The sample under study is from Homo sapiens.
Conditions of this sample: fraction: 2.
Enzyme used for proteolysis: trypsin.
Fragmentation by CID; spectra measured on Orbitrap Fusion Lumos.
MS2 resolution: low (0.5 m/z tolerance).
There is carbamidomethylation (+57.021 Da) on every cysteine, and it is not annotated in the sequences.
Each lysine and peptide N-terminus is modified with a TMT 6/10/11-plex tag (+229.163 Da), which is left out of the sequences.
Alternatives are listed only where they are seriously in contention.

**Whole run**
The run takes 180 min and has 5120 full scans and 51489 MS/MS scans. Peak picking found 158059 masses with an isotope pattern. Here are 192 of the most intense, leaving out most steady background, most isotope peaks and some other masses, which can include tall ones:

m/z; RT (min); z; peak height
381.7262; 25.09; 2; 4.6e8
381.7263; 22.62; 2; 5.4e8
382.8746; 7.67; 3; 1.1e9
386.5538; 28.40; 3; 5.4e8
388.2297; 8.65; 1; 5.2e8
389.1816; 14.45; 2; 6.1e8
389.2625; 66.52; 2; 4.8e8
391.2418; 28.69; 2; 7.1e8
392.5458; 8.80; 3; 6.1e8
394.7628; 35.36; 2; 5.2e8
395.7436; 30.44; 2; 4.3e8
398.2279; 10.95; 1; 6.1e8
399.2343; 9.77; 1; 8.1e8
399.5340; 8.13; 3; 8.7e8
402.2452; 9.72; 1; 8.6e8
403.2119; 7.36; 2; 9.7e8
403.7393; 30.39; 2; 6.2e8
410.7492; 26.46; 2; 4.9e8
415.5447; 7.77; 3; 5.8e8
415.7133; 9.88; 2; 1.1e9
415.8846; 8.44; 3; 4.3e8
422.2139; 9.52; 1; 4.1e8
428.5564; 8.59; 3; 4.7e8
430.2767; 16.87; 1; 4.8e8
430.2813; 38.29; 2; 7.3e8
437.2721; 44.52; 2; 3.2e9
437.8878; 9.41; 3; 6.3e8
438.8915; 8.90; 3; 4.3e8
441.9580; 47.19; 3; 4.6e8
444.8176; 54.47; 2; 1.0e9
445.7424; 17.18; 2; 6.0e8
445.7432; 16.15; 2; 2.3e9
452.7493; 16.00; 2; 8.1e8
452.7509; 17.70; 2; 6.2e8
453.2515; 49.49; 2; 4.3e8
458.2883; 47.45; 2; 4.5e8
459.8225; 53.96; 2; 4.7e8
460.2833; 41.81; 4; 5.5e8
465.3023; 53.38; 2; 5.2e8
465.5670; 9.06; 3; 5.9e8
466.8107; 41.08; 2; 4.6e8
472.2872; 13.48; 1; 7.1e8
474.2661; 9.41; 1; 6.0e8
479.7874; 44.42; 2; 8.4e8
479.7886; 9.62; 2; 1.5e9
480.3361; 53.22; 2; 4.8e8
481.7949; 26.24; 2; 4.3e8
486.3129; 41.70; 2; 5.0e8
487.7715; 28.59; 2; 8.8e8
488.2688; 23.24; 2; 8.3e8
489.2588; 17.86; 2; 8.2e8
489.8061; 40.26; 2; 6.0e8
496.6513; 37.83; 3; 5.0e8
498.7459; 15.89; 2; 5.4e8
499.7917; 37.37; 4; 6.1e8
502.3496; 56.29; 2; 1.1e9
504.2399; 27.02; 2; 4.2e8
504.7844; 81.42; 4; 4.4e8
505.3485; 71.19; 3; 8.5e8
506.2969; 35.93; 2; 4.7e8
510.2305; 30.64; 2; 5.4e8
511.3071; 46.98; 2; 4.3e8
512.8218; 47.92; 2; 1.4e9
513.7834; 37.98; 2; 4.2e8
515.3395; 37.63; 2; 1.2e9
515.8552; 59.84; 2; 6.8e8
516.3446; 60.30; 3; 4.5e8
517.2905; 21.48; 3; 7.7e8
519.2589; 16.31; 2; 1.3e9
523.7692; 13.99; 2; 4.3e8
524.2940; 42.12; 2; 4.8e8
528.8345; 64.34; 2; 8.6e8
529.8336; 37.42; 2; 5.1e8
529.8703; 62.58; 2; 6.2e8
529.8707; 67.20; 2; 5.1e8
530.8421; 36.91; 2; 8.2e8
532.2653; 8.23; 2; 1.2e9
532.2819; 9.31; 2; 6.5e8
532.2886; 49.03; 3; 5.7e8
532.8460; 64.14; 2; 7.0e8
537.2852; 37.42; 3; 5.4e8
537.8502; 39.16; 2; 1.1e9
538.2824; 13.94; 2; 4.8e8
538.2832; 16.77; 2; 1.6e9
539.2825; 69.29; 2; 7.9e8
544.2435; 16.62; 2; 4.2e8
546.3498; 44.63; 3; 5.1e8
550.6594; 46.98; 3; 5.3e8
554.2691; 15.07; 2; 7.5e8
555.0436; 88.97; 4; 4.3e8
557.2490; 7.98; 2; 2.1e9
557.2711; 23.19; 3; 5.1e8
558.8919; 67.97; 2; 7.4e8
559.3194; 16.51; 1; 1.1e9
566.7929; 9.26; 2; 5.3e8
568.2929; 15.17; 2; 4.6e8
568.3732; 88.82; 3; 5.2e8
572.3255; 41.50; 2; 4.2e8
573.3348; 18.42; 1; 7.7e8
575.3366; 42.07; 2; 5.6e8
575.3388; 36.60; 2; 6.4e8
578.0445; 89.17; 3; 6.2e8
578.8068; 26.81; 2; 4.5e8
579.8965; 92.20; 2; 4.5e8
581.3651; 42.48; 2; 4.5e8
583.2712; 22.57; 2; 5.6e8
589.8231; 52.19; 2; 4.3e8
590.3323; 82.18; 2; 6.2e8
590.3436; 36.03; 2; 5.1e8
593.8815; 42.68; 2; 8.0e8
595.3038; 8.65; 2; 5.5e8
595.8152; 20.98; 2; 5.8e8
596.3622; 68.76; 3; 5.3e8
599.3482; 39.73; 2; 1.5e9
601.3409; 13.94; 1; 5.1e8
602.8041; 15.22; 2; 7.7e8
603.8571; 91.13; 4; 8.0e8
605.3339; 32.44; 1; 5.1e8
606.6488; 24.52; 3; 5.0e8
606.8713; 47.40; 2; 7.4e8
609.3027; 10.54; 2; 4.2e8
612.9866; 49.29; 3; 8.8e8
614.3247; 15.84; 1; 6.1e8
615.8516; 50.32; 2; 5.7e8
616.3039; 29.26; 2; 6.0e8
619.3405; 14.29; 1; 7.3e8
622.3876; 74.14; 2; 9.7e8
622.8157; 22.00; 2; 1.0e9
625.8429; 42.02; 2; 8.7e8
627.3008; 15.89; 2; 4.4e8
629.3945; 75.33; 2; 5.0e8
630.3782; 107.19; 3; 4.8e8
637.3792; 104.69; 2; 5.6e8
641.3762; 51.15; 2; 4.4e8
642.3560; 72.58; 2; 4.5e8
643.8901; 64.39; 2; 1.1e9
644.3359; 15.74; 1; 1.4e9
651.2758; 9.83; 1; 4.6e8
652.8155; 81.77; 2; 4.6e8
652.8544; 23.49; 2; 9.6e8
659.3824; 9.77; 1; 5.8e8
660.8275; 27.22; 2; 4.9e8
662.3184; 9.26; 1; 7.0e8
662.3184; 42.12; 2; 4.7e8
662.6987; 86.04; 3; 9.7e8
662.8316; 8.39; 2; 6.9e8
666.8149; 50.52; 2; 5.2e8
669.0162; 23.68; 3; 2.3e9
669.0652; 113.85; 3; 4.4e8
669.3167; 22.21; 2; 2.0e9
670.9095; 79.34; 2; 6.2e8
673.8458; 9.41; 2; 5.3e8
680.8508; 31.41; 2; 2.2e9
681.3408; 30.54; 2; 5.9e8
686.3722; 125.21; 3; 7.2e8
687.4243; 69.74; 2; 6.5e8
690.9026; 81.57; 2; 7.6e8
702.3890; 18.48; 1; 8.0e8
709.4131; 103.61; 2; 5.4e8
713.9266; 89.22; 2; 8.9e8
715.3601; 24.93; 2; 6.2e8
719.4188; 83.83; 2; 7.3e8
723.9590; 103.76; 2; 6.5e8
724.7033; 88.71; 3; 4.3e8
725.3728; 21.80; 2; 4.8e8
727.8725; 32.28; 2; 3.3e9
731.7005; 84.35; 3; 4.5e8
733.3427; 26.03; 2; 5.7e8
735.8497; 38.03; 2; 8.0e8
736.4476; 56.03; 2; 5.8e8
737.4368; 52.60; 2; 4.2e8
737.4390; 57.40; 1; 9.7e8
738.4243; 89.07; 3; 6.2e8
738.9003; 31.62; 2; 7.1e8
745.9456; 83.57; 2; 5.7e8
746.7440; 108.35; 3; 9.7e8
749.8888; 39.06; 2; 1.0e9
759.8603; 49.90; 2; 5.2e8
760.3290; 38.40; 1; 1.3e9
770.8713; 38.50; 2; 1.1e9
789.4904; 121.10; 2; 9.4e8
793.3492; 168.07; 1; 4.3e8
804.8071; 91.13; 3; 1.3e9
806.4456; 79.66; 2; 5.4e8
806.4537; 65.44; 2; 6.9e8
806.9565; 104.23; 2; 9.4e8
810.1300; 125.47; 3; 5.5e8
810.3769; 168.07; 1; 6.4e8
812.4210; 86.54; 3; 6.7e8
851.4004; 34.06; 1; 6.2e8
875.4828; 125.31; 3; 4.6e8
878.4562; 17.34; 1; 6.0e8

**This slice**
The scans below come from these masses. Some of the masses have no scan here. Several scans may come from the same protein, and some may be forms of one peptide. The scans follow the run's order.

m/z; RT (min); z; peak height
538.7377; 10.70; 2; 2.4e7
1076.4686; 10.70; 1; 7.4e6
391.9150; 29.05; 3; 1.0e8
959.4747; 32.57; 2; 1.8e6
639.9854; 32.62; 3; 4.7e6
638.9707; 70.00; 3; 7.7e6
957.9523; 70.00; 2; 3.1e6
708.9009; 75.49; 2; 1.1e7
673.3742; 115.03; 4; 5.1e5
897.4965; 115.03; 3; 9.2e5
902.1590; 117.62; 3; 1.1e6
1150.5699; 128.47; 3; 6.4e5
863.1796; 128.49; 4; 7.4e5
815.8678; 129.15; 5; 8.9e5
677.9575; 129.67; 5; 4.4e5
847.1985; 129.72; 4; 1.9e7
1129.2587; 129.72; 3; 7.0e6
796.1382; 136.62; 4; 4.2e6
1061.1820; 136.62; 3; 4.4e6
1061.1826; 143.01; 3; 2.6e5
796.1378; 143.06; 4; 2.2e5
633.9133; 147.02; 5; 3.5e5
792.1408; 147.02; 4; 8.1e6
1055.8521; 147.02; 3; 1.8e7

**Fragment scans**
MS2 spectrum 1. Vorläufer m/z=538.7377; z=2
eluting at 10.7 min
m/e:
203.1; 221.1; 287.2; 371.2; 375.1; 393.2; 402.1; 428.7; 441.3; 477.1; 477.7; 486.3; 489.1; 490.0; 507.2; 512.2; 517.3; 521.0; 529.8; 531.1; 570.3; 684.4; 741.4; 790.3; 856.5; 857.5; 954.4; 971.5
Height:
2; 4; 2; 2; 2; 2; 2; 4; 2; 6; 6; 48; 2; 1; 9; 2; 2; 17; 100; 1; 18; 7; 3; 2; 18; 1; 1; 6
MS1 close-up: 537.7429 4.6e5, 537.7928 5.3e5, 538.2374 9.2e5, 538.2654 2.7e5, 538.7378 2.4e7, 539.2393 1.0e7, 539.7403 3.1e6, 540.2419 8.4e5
Explained peaks: y2 +DS 221.1, y5 +NGD 507.2, b1 +G 287.2, b4 +PGE 570.3, b5 +N 684.4, b6 +G 741.4, b7 +D 856.5, b8 +D 971.5, y2-H2O 203.1, y4-H2O 375.1, y5-H2O 489.1, b8-NH3 954.4, parent-H2O++ 529.8, b7 isotope 857.5
Candidates:
1. GPGENGDDS (0.99)

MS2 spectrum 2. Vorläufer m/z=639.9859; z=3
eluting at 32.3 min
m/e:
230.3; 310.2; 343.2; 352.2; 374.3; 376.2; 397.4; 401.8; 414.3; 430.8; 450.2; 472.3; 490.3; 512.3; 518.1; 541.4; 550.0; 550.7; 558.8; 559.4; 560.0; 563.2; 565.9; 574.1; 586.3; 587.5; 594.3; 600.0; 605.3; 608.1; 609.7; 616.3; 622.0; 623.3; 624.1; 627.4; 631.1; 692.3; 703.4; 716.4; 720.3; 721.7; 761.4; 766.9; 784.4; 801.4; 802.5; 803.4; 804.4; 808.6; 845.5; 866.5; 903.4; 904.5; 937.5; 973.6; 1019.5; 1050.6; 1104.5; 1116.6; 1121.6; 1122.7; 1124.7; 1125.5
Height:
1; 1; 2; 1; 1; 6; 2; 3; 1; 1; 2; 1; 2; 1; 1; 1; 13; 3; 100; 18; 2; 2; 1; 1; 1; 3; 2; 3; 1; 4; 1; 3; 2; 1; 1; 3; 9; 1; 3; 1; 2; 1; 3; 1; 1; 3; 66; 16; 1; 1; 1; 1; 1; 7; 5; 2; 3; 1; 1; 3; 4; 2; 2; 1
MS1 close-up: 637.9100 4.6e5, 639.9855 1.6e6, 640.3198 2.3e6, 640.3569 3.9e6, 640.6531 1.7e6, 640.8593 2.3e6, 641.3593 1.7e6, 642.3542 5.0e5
Explained peaks: y1 +K 376.2, y7 1019.5, y8 +P 1116.6, y8++ 558.8, y12++ 801.4, b5 802.5, b6++ +P 450.2, y6-H2O 904.5, y8-H2O++ 550.0, b5 isotope 803.4
Candidates:
1. SQEEVPPDSDDNK (0.99)

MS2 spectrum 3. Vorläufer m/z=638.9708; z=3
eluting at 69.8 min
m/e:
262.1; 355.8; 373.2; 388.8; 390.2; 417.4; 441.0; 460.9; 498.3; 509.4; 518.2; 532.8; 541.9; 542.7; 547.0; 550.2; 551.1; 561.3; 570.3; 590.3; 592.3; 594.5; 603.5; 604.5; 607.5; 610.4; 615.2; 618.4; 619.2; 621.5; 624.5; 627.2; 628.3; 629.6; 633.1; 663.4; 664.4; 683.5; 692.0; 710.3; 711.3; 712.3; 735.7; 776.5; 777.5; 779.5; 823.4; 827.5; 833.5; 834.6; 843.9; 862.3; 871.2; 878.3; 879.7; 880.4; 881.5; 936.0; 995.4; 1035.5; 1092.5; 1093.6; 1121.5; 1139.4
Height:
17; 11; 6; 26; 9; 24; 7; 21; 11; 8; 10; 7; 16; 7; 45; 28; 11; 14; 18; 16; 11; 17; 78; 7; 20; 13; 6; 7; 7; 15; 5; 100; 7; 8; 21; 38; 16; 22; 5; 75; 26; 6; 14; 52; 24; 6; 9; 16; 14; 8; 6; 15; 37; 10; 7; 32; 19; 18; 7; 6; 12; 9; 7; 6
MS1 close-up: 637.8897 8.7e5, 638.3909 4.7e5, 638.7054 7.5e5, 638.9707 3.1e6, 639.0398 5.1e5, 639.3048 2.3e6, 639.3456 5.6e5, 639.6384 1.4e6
Explained peaks: y2 +SR 262.1, y3 +Q 390.2, y4 +C 550.2, y5 +C 710.3, y5++ 355.8, y6 +L 823.4, y7 +G 880.4, y8 +D 995.4, y8++ 498.3, y9++ +S 541.9, y10 +G 1139.4, y10++ 570.3, y11++ +I 627.2, y13++ +FA 735.7, b4 592.3, b5 +A 663.4, b6 +I 776.5, b7 +G 833.5, b8++ +S 460.9, b9 +D 1035.5, b9++ 518.2, b10 +G 1092.5, b10++ 547.0, b11++ +L 603.5, b12++ +C 683.5, b14++ +CQ 827.5, b15++ +S 871.2, y3-NH3 373.2, y9-H2O++ 532.8, y10-H2O 1121.5, y10-H2O++ 561.3, b9-H2O++ 509.4, b11-H2O++ 594.5, b7++ or a3 417.4, parent-H2O+++ 633.1, y4 isotope 551.1, b5 isotope 664.4, y5 isotope 711.3, b6 isotope 777.5, b7 isotope 834.6, y7 isotope 881.5, b10 isotope 1093.6
Candidates:
1. GSAFAIGSDGLCCQSR (0.99)

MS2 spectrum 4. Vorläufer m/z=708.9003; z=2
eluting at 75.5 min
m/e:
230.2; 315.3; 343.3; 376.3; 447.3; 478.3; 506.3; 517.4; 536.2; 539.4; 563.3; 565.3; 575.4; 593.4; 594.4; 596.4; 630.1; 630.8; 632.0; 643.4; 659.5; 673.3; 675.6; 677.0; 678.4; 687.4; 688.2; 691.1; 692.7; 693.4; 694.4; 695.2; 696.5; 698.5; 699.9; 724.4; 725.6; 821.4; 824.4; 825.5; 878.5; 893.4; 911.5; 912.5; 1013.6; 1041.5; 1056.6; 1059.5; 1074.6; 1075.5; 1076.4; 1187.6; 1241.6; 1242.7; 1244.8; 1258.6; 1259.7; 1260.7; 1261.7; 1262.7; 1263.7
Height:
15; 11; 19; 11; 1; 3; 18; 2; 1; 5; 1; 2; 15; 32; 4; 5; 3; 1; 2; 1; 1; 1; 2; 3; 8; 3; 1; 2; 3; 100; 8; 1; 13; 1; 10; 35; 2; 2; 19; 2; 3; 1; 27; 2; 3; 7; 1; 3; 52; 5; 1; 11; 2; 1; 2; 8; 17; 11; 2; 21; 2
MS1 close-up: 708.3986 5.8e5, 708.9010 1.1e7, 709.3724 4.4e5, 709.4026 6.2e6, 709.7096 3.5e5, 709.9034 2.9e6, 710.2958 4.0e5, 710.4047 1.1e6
Explained peaks: y1 +K 376.3, y2 +Y 539.4, y3 +G 596.4, y4 +P 693.4, y5 +M 824.4, y6 +S 911.5, y7 +Y 1074.6, b1 +I 343.3, b2 +Y 506.3, b3 +S 593.4, b4 +M 724.4, b5 +P 821.4, b6 +G 878.5, b7 +Y 1041.5, b3-H2O 575.4, a1 315.3, a2 478.3, a3 565.3, a4 696.5, a7 1013.6, parent-H2O++ 699.9, b3 isotope 594.4, y4 isotope 694.4, b4 isotope 725.6, y5 isotope 825.5, y6 isotope 912.5, y7 isotope 1075.5
Candidates:
1. IYSMPGYK (0.99)

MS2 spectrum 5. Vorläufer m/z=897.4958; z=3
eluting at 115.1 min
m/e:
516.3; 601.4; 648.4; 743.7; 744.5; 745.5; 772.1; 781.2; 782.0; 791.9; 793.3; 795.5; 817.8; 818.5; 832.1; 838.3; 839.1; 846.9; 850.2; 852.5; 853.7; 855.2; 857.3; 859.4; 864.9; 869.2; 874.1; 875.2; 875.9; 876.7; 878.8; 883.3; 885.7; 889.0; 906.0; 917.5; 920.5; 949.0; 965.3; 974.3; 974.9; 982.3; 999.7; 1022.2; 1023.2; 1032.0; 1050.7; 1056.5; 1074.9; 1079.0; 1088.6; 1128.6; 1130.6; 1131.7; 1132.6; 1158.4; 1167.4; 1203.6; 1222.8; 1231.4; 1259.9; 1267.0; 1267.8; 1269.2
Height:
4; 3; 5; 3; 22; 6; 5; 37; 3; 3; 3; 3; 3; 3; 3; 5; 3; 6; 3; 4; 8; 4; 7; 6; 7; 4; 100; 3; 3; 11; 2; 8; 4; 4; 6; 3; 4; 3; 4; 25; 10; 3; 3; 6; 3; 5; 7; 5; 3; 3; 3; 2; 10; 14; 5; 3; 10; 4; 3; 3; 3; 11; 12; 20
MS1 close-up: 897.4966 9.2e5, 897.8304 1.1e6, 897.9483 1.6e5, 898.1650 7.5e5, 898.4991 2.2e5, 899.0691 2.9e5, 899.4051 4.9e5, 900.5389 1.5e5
Explained peaks: y5 648.4, y6 +F 795.5, y7 +G 852.5, y8 +F 999.7, y9 +G 1056.5, y10 +F 1203.6, y11++ +K 781.2, y13++ +TD 889.0, y15++ +LG 974.3, y18++ +SLD 1131.7, y19++ +A 1167.4, b9 1130.6, b5 or b10++ 744.5
Candidates:
1. QASLDLGTDKFGFGFGGTGK (0.99)

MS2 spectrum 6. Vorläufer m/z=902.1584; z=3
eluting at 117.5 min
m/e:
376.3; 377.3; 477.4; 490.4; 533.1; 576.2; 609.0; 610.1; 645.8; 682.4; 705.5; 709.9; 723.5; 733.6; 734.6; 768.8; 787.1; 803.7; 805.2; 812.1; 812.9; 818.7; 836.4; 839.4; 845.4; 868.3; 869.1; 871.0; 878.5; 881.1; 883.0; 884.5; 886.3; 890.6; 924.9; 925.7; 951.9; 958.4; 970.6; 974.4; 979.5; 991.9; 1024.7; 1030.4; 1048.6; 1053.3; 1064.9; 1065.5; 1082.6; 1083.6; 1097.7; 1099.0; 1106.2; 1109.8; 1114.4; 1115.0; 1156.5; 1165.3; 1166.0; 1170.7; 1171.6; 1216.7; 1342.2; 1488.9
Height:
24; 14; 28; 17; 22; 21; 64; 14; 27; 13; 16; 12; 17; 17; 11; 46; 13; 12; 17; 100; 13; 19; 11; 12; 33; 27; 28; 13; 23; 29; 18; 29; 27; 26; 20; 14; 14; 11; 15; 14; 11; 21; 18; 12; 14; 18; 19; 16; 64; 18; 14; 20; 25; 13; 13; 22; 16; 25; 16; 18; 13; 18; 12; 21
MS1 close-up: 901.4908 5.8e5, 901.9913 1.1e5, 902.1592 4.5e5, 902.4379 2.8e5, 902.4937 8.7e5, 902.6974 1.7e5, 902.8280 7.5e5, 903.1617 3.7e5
Explained peaks: nothing assigned
Candidates: no peptide assigned

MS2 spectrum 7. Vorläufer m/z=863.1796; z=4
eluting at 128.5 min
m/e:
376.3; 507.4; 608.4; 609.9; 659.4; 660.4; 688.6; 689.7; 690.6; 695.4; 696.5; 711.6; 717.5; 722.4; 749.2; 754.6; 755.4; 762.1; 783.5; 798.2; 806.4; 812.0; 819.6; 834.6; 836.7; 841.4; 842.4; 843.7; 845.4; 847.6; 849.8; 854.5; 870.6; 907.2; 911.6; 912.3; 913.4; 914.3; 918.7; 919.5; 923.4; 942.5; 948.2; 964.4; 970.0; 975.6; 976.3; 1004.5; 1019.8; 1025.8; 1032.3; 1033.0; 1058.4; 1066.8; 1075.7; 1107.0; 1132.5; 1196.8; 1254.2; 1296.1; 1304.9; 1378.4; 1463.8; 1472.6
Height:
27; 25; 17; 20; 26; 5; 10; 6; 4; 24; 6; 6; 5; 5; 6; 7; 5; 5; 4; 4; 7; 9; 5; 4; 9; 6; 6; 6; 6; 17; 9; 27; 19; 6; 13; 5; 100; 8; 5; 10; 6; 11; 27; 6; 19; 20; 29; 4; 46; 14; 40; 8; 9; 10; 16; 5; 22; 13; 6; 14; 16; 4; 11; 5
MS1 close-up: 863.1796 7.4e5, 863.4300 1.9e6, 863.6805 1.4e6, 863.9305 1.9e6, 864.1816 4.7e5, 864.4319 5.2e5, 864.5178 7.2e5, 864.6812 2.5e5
Explained peaks: y1 +K 376.3, y2 +M 507.4, y3 +T 608.4, y4 +S 695.4, y7 +DTF 1058.4, b6 942.5, b8++ +YL 609.9, b10++ +CE 754.6, b11++ +D 812.0, b12++ +A 847.6, b13++ +Q 911.6, b14++ +Q 975.6, b15++ +L 1032.3, b16++ +S 1075.7, b17++ +L 1132.5, b18++ +E 1196.8, b19++ +D 1254.2, b20++ +T 1304.9, b21++ +F 1378.4, b20-NH3++ or b20-H2O++ 1296.1, y4 isotope 696.5
Candidates:
1. QRELADYLCEDAQQLSLEDTFSTMK (0.99)

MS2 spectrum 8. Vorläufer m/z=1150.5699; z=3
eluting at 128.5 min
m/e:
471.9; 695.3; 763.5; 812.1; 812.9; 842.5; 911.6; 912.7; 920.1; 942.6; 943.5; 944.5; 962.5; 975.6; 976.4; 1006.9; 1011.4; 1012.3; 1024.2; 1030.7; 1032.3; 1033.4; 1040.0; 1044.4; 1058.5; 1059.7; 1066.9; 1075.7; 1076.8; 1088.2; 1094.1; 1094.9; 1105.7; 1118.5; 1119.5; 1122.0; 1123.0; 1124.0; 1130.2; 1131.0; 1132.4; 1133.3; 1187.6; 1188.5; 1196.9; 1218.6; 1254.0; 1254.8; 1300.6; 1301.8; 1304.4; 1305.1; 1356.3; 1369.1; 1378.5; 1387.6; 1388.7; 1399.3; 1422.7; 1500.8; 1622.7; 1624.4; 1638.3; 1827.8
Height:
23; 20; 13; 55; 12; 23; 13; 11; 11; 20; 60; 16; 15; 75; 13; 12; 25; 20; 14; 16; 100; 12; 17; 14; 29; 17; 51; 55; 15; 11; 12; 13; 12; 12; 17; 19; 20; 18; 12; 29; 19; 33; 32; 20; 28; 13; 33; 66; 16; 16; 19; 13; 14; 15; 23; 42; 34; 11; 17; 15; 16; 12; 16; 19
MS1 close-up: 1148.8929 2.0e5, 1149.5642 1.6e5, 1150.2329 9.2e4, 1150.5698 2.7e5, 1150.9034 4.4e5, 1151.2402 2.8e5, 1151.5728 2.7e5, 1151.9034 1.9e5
Same neutral mass as scan 7, in a different charge state and at about the same time. Shared peaks include that scan's b15++, b16++, b17++, b18++, b19++, b20++, y4 and y7.
Explained peaks: y4 695.3, y5 +F 842.5, y6 +T 943.5, y7 +D 1058.5, y8 +E 1187.6, y9 +L 1300.6, y10 +S 1387.6, y11 +L 1500.8, y14 +AQQ 1827.8, y19++ 1254.8, b6 942.6, b6++ 471.9, b7 +Y 1105.7, b8 +L 1218.6, b11 +CED 1622.7, b11++ 812.1, b13++ +AQ 911.6, b14++ +Q 975.6, b15++ +L 1032.3, b16++ +S 1075.7, b17++ +L 1132.4, b18++ +E 1196.9, b19++ +D 1254.0, b20++ +T 1305.1, b21-H2O++ 1369.1, y6 isotope 944.5, y7 isotope 1059.7, y8 isotope 1188.5, y9 isotope 1301.8, y10 isotope 1388.7
Candidates:
1. QRELADYLCEDAQQLSLEDTFSTMK (0.99)

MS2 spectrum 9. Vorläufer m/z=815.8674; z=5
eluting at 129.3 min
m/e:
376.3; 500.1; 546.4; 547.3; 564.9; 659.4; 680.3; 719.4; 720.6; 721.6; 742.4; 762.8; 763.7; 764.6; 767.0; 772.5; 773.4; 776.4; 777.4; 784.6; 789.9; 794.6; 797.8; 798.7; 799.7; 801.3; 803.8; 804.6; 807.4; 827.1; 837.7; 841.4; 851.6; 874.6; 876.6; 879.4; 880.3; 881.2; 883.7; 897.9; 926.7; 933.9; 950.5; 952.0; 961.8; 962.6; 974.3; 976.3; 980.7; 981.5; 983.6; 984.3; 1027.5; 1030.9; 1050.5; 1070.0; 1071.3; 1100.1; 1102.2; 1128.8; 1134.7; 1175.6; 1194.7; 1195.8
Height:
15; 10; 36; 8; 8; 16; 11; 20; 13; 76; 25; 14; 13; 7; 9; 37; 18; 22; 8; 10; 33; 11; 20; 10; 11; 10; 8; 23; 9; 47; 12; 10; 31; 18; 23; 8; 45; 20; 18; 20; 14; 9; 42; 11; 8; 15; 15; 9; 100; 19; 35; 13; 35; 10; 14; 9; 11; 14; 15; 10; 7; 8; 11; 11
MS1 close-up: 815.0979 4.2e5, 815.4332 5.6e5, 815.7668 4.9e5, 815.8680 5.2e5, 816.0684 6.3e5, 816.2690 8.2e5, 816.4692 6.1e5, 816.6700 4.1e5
Explained peaks: y1 +K 376.3, y6 837.7, y8 +MC 1128.8, y8++ 564.9, y15++ 926.7, y23+++ 1070.0, y24+++ +P 1102.2, b4 659.4, b5 +L 772.5, b9 1194.7, b18+++ 880.3, b20+++ +PL 950.5, b21+++ +V 983.6, y3 or b3 546.4, b17+++ or b6-H2O 851.6, b5 isotope 773.4
Candidates:
1. DNSILPPLDKEKGETLLSPLVMCGPHGLK (0.99)

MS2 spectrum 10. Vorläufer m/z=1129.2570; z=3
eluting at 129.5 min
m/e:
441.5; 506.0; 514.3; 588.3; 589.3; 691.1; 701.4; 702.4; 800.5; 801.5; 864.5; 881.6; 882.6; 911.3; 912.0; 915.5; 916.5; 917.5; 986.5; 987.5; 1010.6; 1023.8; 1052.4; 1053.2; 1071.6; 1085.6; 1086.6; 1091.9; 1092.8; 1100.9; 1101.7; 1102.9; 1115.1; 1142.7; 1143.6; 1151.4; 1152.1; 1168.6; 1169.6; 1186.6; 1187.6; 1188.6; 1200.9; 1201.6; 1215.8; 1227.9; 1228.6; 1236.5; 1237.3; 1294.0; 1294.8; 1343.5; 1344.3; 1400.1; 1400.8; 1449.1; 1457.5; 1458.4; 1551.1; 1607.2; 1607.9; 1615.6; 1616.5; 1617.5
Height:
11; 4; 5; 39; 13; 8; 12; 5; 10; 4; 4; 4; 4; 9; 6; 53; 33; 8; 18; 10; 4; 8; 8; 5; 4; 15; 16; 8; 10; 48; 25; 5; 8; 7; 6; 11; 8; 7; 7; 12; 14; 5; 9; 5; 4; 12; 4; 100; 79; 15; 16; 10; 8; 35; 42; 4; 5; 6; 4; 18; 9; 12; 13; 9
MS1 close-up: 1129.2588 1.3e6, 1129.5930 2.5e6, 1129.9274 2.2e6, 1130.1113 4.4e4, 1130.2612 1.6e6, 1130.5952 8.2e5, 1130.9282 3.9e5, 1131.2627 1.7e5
Explained peaks: y4 514.3, y8 881.6, y8++ 441.5, y9 +E 1010.6, y9++ 506.0, y12++ +QLE 691.1, y16++ 911.3, y18++ +PQ 1023.8, y19++ +G 1052.4, y20++ +P 1100.9, y21++ +T 1151.4, y22++ +V 1200.9, y23++ +A 1236.5, y24++ +D 1294.0, y25++ +V 1343.5, y26++ +L 1400.1, y27++ +D 1457.5, b3 +GWD 588.3, b4 +L 701.4, b5 +V 800.5, b6 +D 915.5, b7 +A 986.5, b8 +V 1085.6, b9 +T 1186.6, y8-NH3 864.5, b9-H2O 1168.6, b19-H2O++ 1115.1, b3 isotope 589.3, b4 isotope 702.4, b5 isotope 801.5, b6 isotope 916.5, b7 isotope 987.5
Candidates:
1. GWDLVDAVTPGPQPTLEQLEEGGPRPLER (0.99)

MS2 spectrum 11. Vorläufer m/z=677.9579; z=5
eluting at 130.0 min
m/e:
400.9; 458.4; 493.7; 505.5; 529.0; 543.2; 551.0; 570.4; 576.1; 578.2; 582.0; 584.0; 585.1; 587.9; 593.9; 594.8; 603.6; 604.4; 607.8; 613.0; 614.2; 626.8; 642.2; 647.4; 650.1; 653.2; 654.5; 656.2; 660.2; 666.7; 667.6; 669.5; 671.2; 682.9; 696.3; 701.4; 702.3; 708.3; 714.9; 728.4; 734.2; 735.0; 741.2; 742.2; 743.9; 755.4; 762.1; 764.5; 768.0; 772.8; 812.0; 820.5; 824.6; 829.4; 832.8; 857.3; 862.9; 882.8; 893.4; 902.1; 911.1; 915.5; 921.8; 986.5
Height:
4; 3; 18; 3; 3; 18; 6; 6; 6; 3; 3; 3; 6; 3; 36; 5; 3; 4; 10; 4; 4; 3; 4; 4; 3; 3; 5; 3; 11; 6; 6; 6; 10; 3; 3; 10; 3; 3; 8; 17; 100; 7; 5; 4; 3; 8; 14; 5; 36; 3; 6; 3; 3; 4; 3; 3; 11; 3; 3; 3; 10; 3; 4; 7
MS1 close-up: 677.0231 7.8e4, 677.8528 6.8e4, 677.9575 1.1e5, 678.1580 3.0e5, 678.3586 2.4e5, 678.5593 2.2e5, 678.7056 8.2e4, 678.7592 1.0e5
Same neutral mass as scan 10, in a different charge state and at about the same time. The peaks in common include scan 10's b4, b6, b7 and y16++.
Explained peaks: y16++ 911.1, y16+++ 607.8, y20+++ 734.2, y21+++ +T 768.0, b4 701.4, b6 +VD 915.5, b7 +A 986.5, b7++ 493.7, b8++ +V 543.2, b9++ +T 593.9, y21-H2O+++ or y21-NH3+++ 762.1, y15++ or y24+++ 862.9, b4 isotope 702.3
Candidates:
1. GWDLVDAVTPGPQPTLEQLEEGGPRPLER (0.99)

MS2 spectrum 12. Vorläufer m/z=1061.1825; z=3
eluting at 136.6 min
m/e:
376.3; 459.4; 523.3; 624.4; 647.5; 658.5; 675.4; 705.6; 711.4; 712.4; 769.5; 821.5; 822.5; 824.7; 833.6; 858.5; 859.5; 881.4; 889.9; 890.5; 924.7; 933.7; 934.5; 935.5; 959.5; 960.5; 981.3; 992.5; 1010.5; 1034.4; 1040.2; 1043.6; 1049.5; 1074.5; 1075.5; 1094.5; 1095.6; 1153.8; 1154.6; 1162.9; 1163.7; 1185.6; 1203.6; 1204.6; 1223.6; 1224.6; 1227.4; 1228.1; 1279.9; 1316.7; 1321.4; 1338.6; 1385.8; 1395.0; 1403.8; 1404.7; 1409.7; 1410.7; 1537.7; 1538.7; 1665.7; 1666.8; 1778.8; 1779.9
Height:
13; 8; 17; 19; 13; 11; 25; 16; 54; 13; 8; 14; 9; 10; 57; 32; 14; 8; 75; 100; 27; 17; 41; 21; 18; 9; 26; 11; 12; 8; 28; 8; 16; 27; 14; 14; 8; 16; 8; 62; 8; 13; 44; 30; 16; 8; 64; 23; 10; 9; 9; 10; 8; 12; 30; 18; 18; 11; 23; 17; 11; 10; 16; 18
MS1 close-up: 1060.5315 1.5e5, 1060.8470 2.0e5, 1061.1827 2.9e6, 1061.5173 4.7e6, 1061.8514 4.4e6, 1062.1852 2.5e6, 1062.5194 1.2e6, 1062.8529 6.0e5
Explained peaks: y1 +K 376.3, y2 +M(+15.99) 523.3, y3 +T 624.4, y4 +S 711.4, y5 +F 858.5, y6 +T 959.5, y7 +D 1074.5, y8 +E 1203.6, y9 +L 1316.7, b4 658.5, b5 +Y 821.5, b6 +L 934.5, b7 +C 1094.5, b8 +E 1223.6, b9 +D 1338.6, b10 +A 1409.7, b11 +Q 1537.7, b11++ 769.5, b12 +Q 1665.7, b12++ 833.6, b13 +L 1778.8, b13++ 889.9, b14++ +S 933.7, b18++ 1162.9, b20++ +FS 1279.9, y8-H2O 1185.6, y10-H2O 1385.8, b19-H2O++ 1227.4, y10 or b22++ 1403.8, y4 isotope 712.4, b5 isotope 822.5, y5 isotope 859.5, b6 isotope 935.5, y6 isotope 960.5, y7 isotope 1075.5, b7 isotope 1095.6, y8 isotope 1204.6, b8 isotope 1224.6, b10 isotope 1410.7, b11 isotope 1538.7, b12 isotope 1666.8, b13 isotope 1779.9
Candidates:
1. ELADYLCEDAQQLSLEDTFSTM(+15.99)K (0.99)

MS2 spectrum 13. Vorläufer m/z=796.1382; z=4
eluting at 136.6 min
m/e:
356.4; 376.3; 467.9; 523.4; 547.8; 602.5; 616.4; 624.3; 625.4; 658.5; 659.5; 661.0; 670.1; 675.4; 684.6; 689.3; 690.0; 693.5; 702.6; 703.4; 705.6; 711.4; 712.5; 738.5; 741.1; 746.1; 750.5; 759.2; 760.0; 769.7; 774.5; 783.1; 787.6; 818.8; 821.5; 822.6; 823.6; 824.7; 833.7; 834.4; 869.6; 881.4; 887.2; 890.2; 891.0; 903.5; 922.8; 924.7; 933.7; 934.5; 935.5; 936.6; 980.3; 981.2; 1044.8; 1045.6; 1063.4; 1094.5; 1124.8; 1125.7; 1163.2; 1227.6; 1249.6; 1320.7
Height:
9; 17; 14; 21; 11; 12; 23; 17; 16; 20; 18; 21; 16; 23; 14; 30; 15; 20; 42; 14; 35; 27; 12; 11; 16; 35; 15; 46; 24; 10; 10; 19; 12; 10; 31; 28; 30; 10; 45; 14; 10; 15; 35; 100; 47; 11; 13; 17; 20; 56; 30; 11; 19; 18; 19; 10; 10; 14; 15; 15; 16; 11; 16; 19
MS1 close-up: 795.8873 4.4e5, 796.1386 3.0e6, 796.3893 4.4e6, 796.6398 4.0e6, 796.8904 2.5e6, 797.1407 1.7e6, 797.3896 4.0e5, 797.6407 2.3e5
The same neutral mass as scan 12, at another charge and at about the same time. Recurring here: scan 12's b11++, b12++, b13++, b14++, y1, y2, y3 and y4.
Explained peaks: y1 +K 376.3, y2 +M(+15.99) 523.4, y3 +T 624.3, y4 +S 711.4, y4++ 356.4, y8++ 602.5, y10++ +SL 702.6, y11++ +L 759.2, y13++ +QQ 887.2, y14++ +A 922.8, y15++ +D 980.3, y16++ +E 1044.8, y17++ +C 1124.8, b4 658.5, b5 +Y 821.5, b6 +L 934.5, b7 +C 1094.5, b10++ +EDA 705.6, b11++ +Q 769.7, b12++ +Q 833.7, b13++ +L 890.2, b14++ +S 933.7, y4 isotope 712.5, b6 isotope 935.5
Candidates:
1. ELADYLCEDAQQLSLEDTFSTM(+15.99)K (0.99)

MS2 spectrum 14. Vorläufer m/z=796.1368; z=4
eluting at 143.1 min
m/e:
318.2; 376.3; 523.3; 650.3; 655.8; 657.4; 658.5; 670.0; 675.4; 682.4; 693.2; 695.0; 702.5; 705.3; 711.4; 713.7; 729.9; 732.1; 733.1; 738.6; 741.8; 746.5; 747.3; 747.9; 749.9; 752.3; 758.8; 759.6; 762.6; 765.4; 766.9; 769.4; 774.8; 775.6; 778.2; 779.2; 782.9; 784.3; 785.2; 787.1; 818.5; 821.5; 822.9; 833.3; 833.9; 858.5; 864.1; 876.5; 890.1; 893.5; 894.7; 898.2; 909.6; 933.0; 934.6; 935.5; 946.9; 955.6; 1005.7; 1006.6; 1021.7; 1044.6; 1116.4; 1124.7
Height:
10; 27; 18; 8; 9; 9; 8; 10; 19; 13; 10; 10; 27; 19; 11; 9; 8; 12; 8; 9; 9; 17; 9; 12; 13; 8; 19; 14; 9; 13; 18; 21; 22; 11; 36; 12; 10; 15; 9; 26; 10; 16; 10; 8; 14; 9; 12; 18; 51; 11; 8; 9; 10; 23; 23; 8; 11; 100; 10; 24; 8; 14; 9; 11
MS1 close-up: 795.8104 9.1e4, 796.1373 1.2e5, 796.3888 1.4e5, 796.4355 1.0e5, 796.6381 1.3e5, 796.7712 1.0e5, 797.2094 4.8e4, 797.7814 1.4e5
The same precursor as scan 13, but 7 min later. Recurring here: that scan's b6, b11++, b13++, y1, y2, y4, y16++ and y17++.
Explained peaks: y1 +K 376.3, y2 +M(+15.99) 523.3, y4 +ST 711.4, y5 +F 858.5, y12++ 822.9, y16++ 1044.6, y17++ +C 1124.7, b5 821.5, b6 +L 934.6, b11++ 769.4, b13++ +QL 890.1, b6 isotope 935.5
Candidates:
1. ELADYLCEDAQQLSLEDTFSTM(+15.99)K (0.99)

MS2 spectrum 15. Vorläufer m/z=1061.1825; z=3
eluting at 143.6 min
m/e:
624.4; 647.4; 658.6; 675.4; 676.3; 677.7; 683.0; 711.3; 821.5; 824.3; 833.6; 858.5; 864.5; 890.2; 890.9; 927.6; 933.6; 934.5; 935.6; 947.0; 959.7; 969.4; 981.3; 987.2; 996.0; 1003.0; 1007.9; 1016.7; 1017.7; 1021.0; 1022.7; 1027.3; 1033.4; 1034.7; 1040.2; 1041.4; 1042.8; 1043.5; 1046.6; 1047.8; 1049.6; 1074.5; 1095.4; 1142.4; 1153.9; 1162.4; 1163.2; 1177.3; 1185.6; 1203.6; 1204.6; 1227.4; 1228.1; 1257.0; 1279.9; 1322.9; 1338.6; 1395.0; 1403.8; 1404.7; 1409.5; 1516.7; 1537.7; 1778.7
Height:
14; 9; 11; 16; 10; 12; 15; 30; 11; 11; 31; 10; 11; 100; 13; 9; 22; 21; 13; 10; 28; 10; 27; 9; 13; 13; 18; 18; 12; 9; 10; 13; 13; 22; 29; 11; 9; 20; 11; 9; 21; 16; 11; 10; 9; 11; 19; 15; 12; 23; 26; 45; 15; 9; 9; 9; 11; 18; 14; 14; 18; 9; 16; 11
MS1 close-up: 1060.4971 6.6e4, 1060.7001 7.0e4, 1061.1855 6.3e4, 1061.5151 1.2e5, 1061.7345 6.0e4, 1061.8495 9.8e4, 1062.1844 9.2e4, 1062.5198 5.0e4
Same precursor as scan 12, but 7 min later. Shared peaks include scan 12's b14++, b20++, y3, y4, y5, y6, y7 and y8.
Explained peaks: y3 +TM(+15.99)K 624.4, y4 +S 711.3, y5 +F 858.5, y6 +T 959.7, y7 +D 1074.5, y8 +E 1203.6, y11 +LSL 1516.7, b5 821.5, b9 1338.6, b11 +AQ 1537.7, b12++ +Q 833.6, b13++ +L 890.2, b14++ +S 933.6, b20++ 1279.9, b19-H2O++ 1227.4, y10 or b22++ 1403.8
Candidates:
1. ELADYLCEDAQQLSLEDTFSTM(+15.99)K (0.99)

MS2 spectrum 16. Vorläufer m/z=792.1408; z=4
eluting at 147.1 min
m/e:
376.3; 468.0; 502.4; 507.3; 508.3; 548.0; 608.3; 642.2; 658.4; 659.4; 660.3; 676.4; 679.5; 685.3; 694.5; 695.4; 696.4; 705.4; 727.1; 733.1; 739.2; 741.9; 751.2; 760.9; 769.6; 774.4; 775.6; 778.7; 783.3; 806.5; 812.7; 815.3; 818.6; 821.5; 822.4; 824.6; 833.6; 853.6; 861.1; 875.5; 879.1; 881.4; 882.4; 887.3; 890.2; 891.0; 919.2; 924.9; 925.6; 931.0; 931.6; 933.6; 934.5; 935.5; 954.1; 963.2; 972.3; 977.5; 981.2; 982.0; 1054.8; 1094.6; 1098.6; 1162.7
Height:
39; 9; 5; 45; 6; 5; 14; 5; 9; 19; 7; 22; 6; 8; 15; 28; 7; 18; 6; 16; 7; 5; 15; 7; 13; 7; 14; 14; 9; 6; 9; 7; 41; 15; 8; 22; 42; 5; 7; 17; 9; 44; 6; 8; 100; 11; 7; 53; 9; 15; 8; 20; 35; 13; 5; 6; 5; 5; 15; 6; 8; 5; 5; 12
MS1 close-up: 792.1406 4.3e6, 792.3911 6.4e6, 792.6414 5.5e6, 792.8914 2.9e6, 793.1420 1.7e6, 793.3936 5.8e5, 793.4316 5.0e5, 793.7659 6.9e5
Relative to scan 14, the neutral mass is about 15.98 Da lighter. Shared peaks include scan 14's b5, b6, b11++, b13++ and y1. Shifted by that mass: that scan's y2 to 507.3, y4 to 695.4.
Explained peaks: y1 +K 376.3, y2 +M 507.3, y3 +T 608.3, y4 +S 695.4, y10++ 694.5, y11++ +L 751.2, y13++ +QQ 879.1, b4 658.4, b5 +Y 821.5, b6 +L 934.5, b6++ 468.0, b7 +C 1094.6, b11++ 769.6, b12++ +Q 833.6, b13++ +L 890.2, b14++ +S 933.6, b18++ 1162.7, b15-H2O++ 981.2, y2 isotope 508.3, y4 isotope 696.4, b5 isotope 822.4, b6 isotope 935.5
Candidates:
1. ELADYLCEDAQQLSLEDTFSTMK (0.99)

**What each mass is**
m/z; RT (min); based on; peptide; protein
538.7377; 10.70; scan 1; GPGENGDDS; TWF2
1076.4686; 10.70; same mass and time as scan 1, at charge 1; GPGENGDDS; TWF2
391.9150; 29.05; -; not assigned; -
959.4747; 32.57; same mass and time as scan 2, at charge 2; SQEEVPPDSDDNK; INF2
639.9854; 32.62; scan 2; SQEEVPPDSDDNK; INF2
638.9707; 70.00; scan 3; GSAFAIGSDGLCCQSR; DDX1
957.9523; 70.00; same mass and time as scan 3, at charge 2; GSAFAIGSDGLCCQSR; DDX1
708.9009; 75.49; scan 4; IYSMPGYK; TWF2
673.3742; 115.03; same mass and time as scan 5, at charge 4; QASLDLGTDKFGFGFGGTGK; DDX1
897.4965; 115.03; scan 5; QASLDLGTDKFGFGFGGTGK; DDX1
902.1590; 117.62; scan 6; not assigned; -
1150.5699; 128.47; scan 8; QRELADYLCEDAQQLSLEDTFSTMK; INF2
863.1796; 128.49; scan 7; QRELADYLCEDAQQLSLEDTFSTMK; INF2
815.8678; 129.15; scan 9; DNSILPPLDKEKGETLLSPLVMCGPHGLK; TJP1
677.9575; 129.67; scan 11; GWDLVDAVTPGPQPTLEQLEEGGPRPLER; INF2
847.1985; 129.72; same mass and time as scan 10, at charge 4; GWDLVDAVTPGPQPTLEQLEEGGPRPLER; INF2
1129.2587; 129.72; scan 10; GWDLVDAVTPGPQPTLEQLEEGGPRPLER; INF2
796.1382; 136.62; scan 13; ELADYLCEDAQQLSLEDTFSTM(+15.99)K; INF2
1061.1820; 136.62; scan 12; ELADYLCEDAQQLSLEDTFSTM(+15.99)K; INF2
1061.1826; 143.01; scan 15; ELADYLCEDAQQLSLEDTFSTM(+15.99)K; INF2
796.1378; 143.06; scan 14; ELADYLCEDAQQLSLEDTFSTM(+15.99)K; INF2
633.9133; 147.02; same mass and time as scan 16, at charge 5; ELADYLCEDAQQLSLEDTFSTMK; INF2
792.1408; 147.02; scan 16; ELADYLCEDAQQLSLEDTFSTMK; INF2
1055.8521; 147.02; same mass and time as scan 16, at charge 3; ELADYLCEDAQQLSLEDTFSTMK; INF2

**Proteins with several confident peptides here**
- Scans 1 and 4: 2 peptides of Twinfilin-2 (TWF2, Q6IBS0). These scans cover residues 256-263 and 341-349 of its 349 residues.
- Scans 2, 7, 8, 10, 11, 12, 13, 14, 15 and 16: 4 peptides of Inverted formin-2 (INF2, Q27J81). These scans cover residues 890-914, 1046-1074 and 1229-1241 of its 1249 residues.
- Scans 3 and 5: 2 peptides of ATP-dependent RNA helicase DDX1 (DDX1, Q92499). These scans cover residues 99-114 and 153-172 of its 740 residues.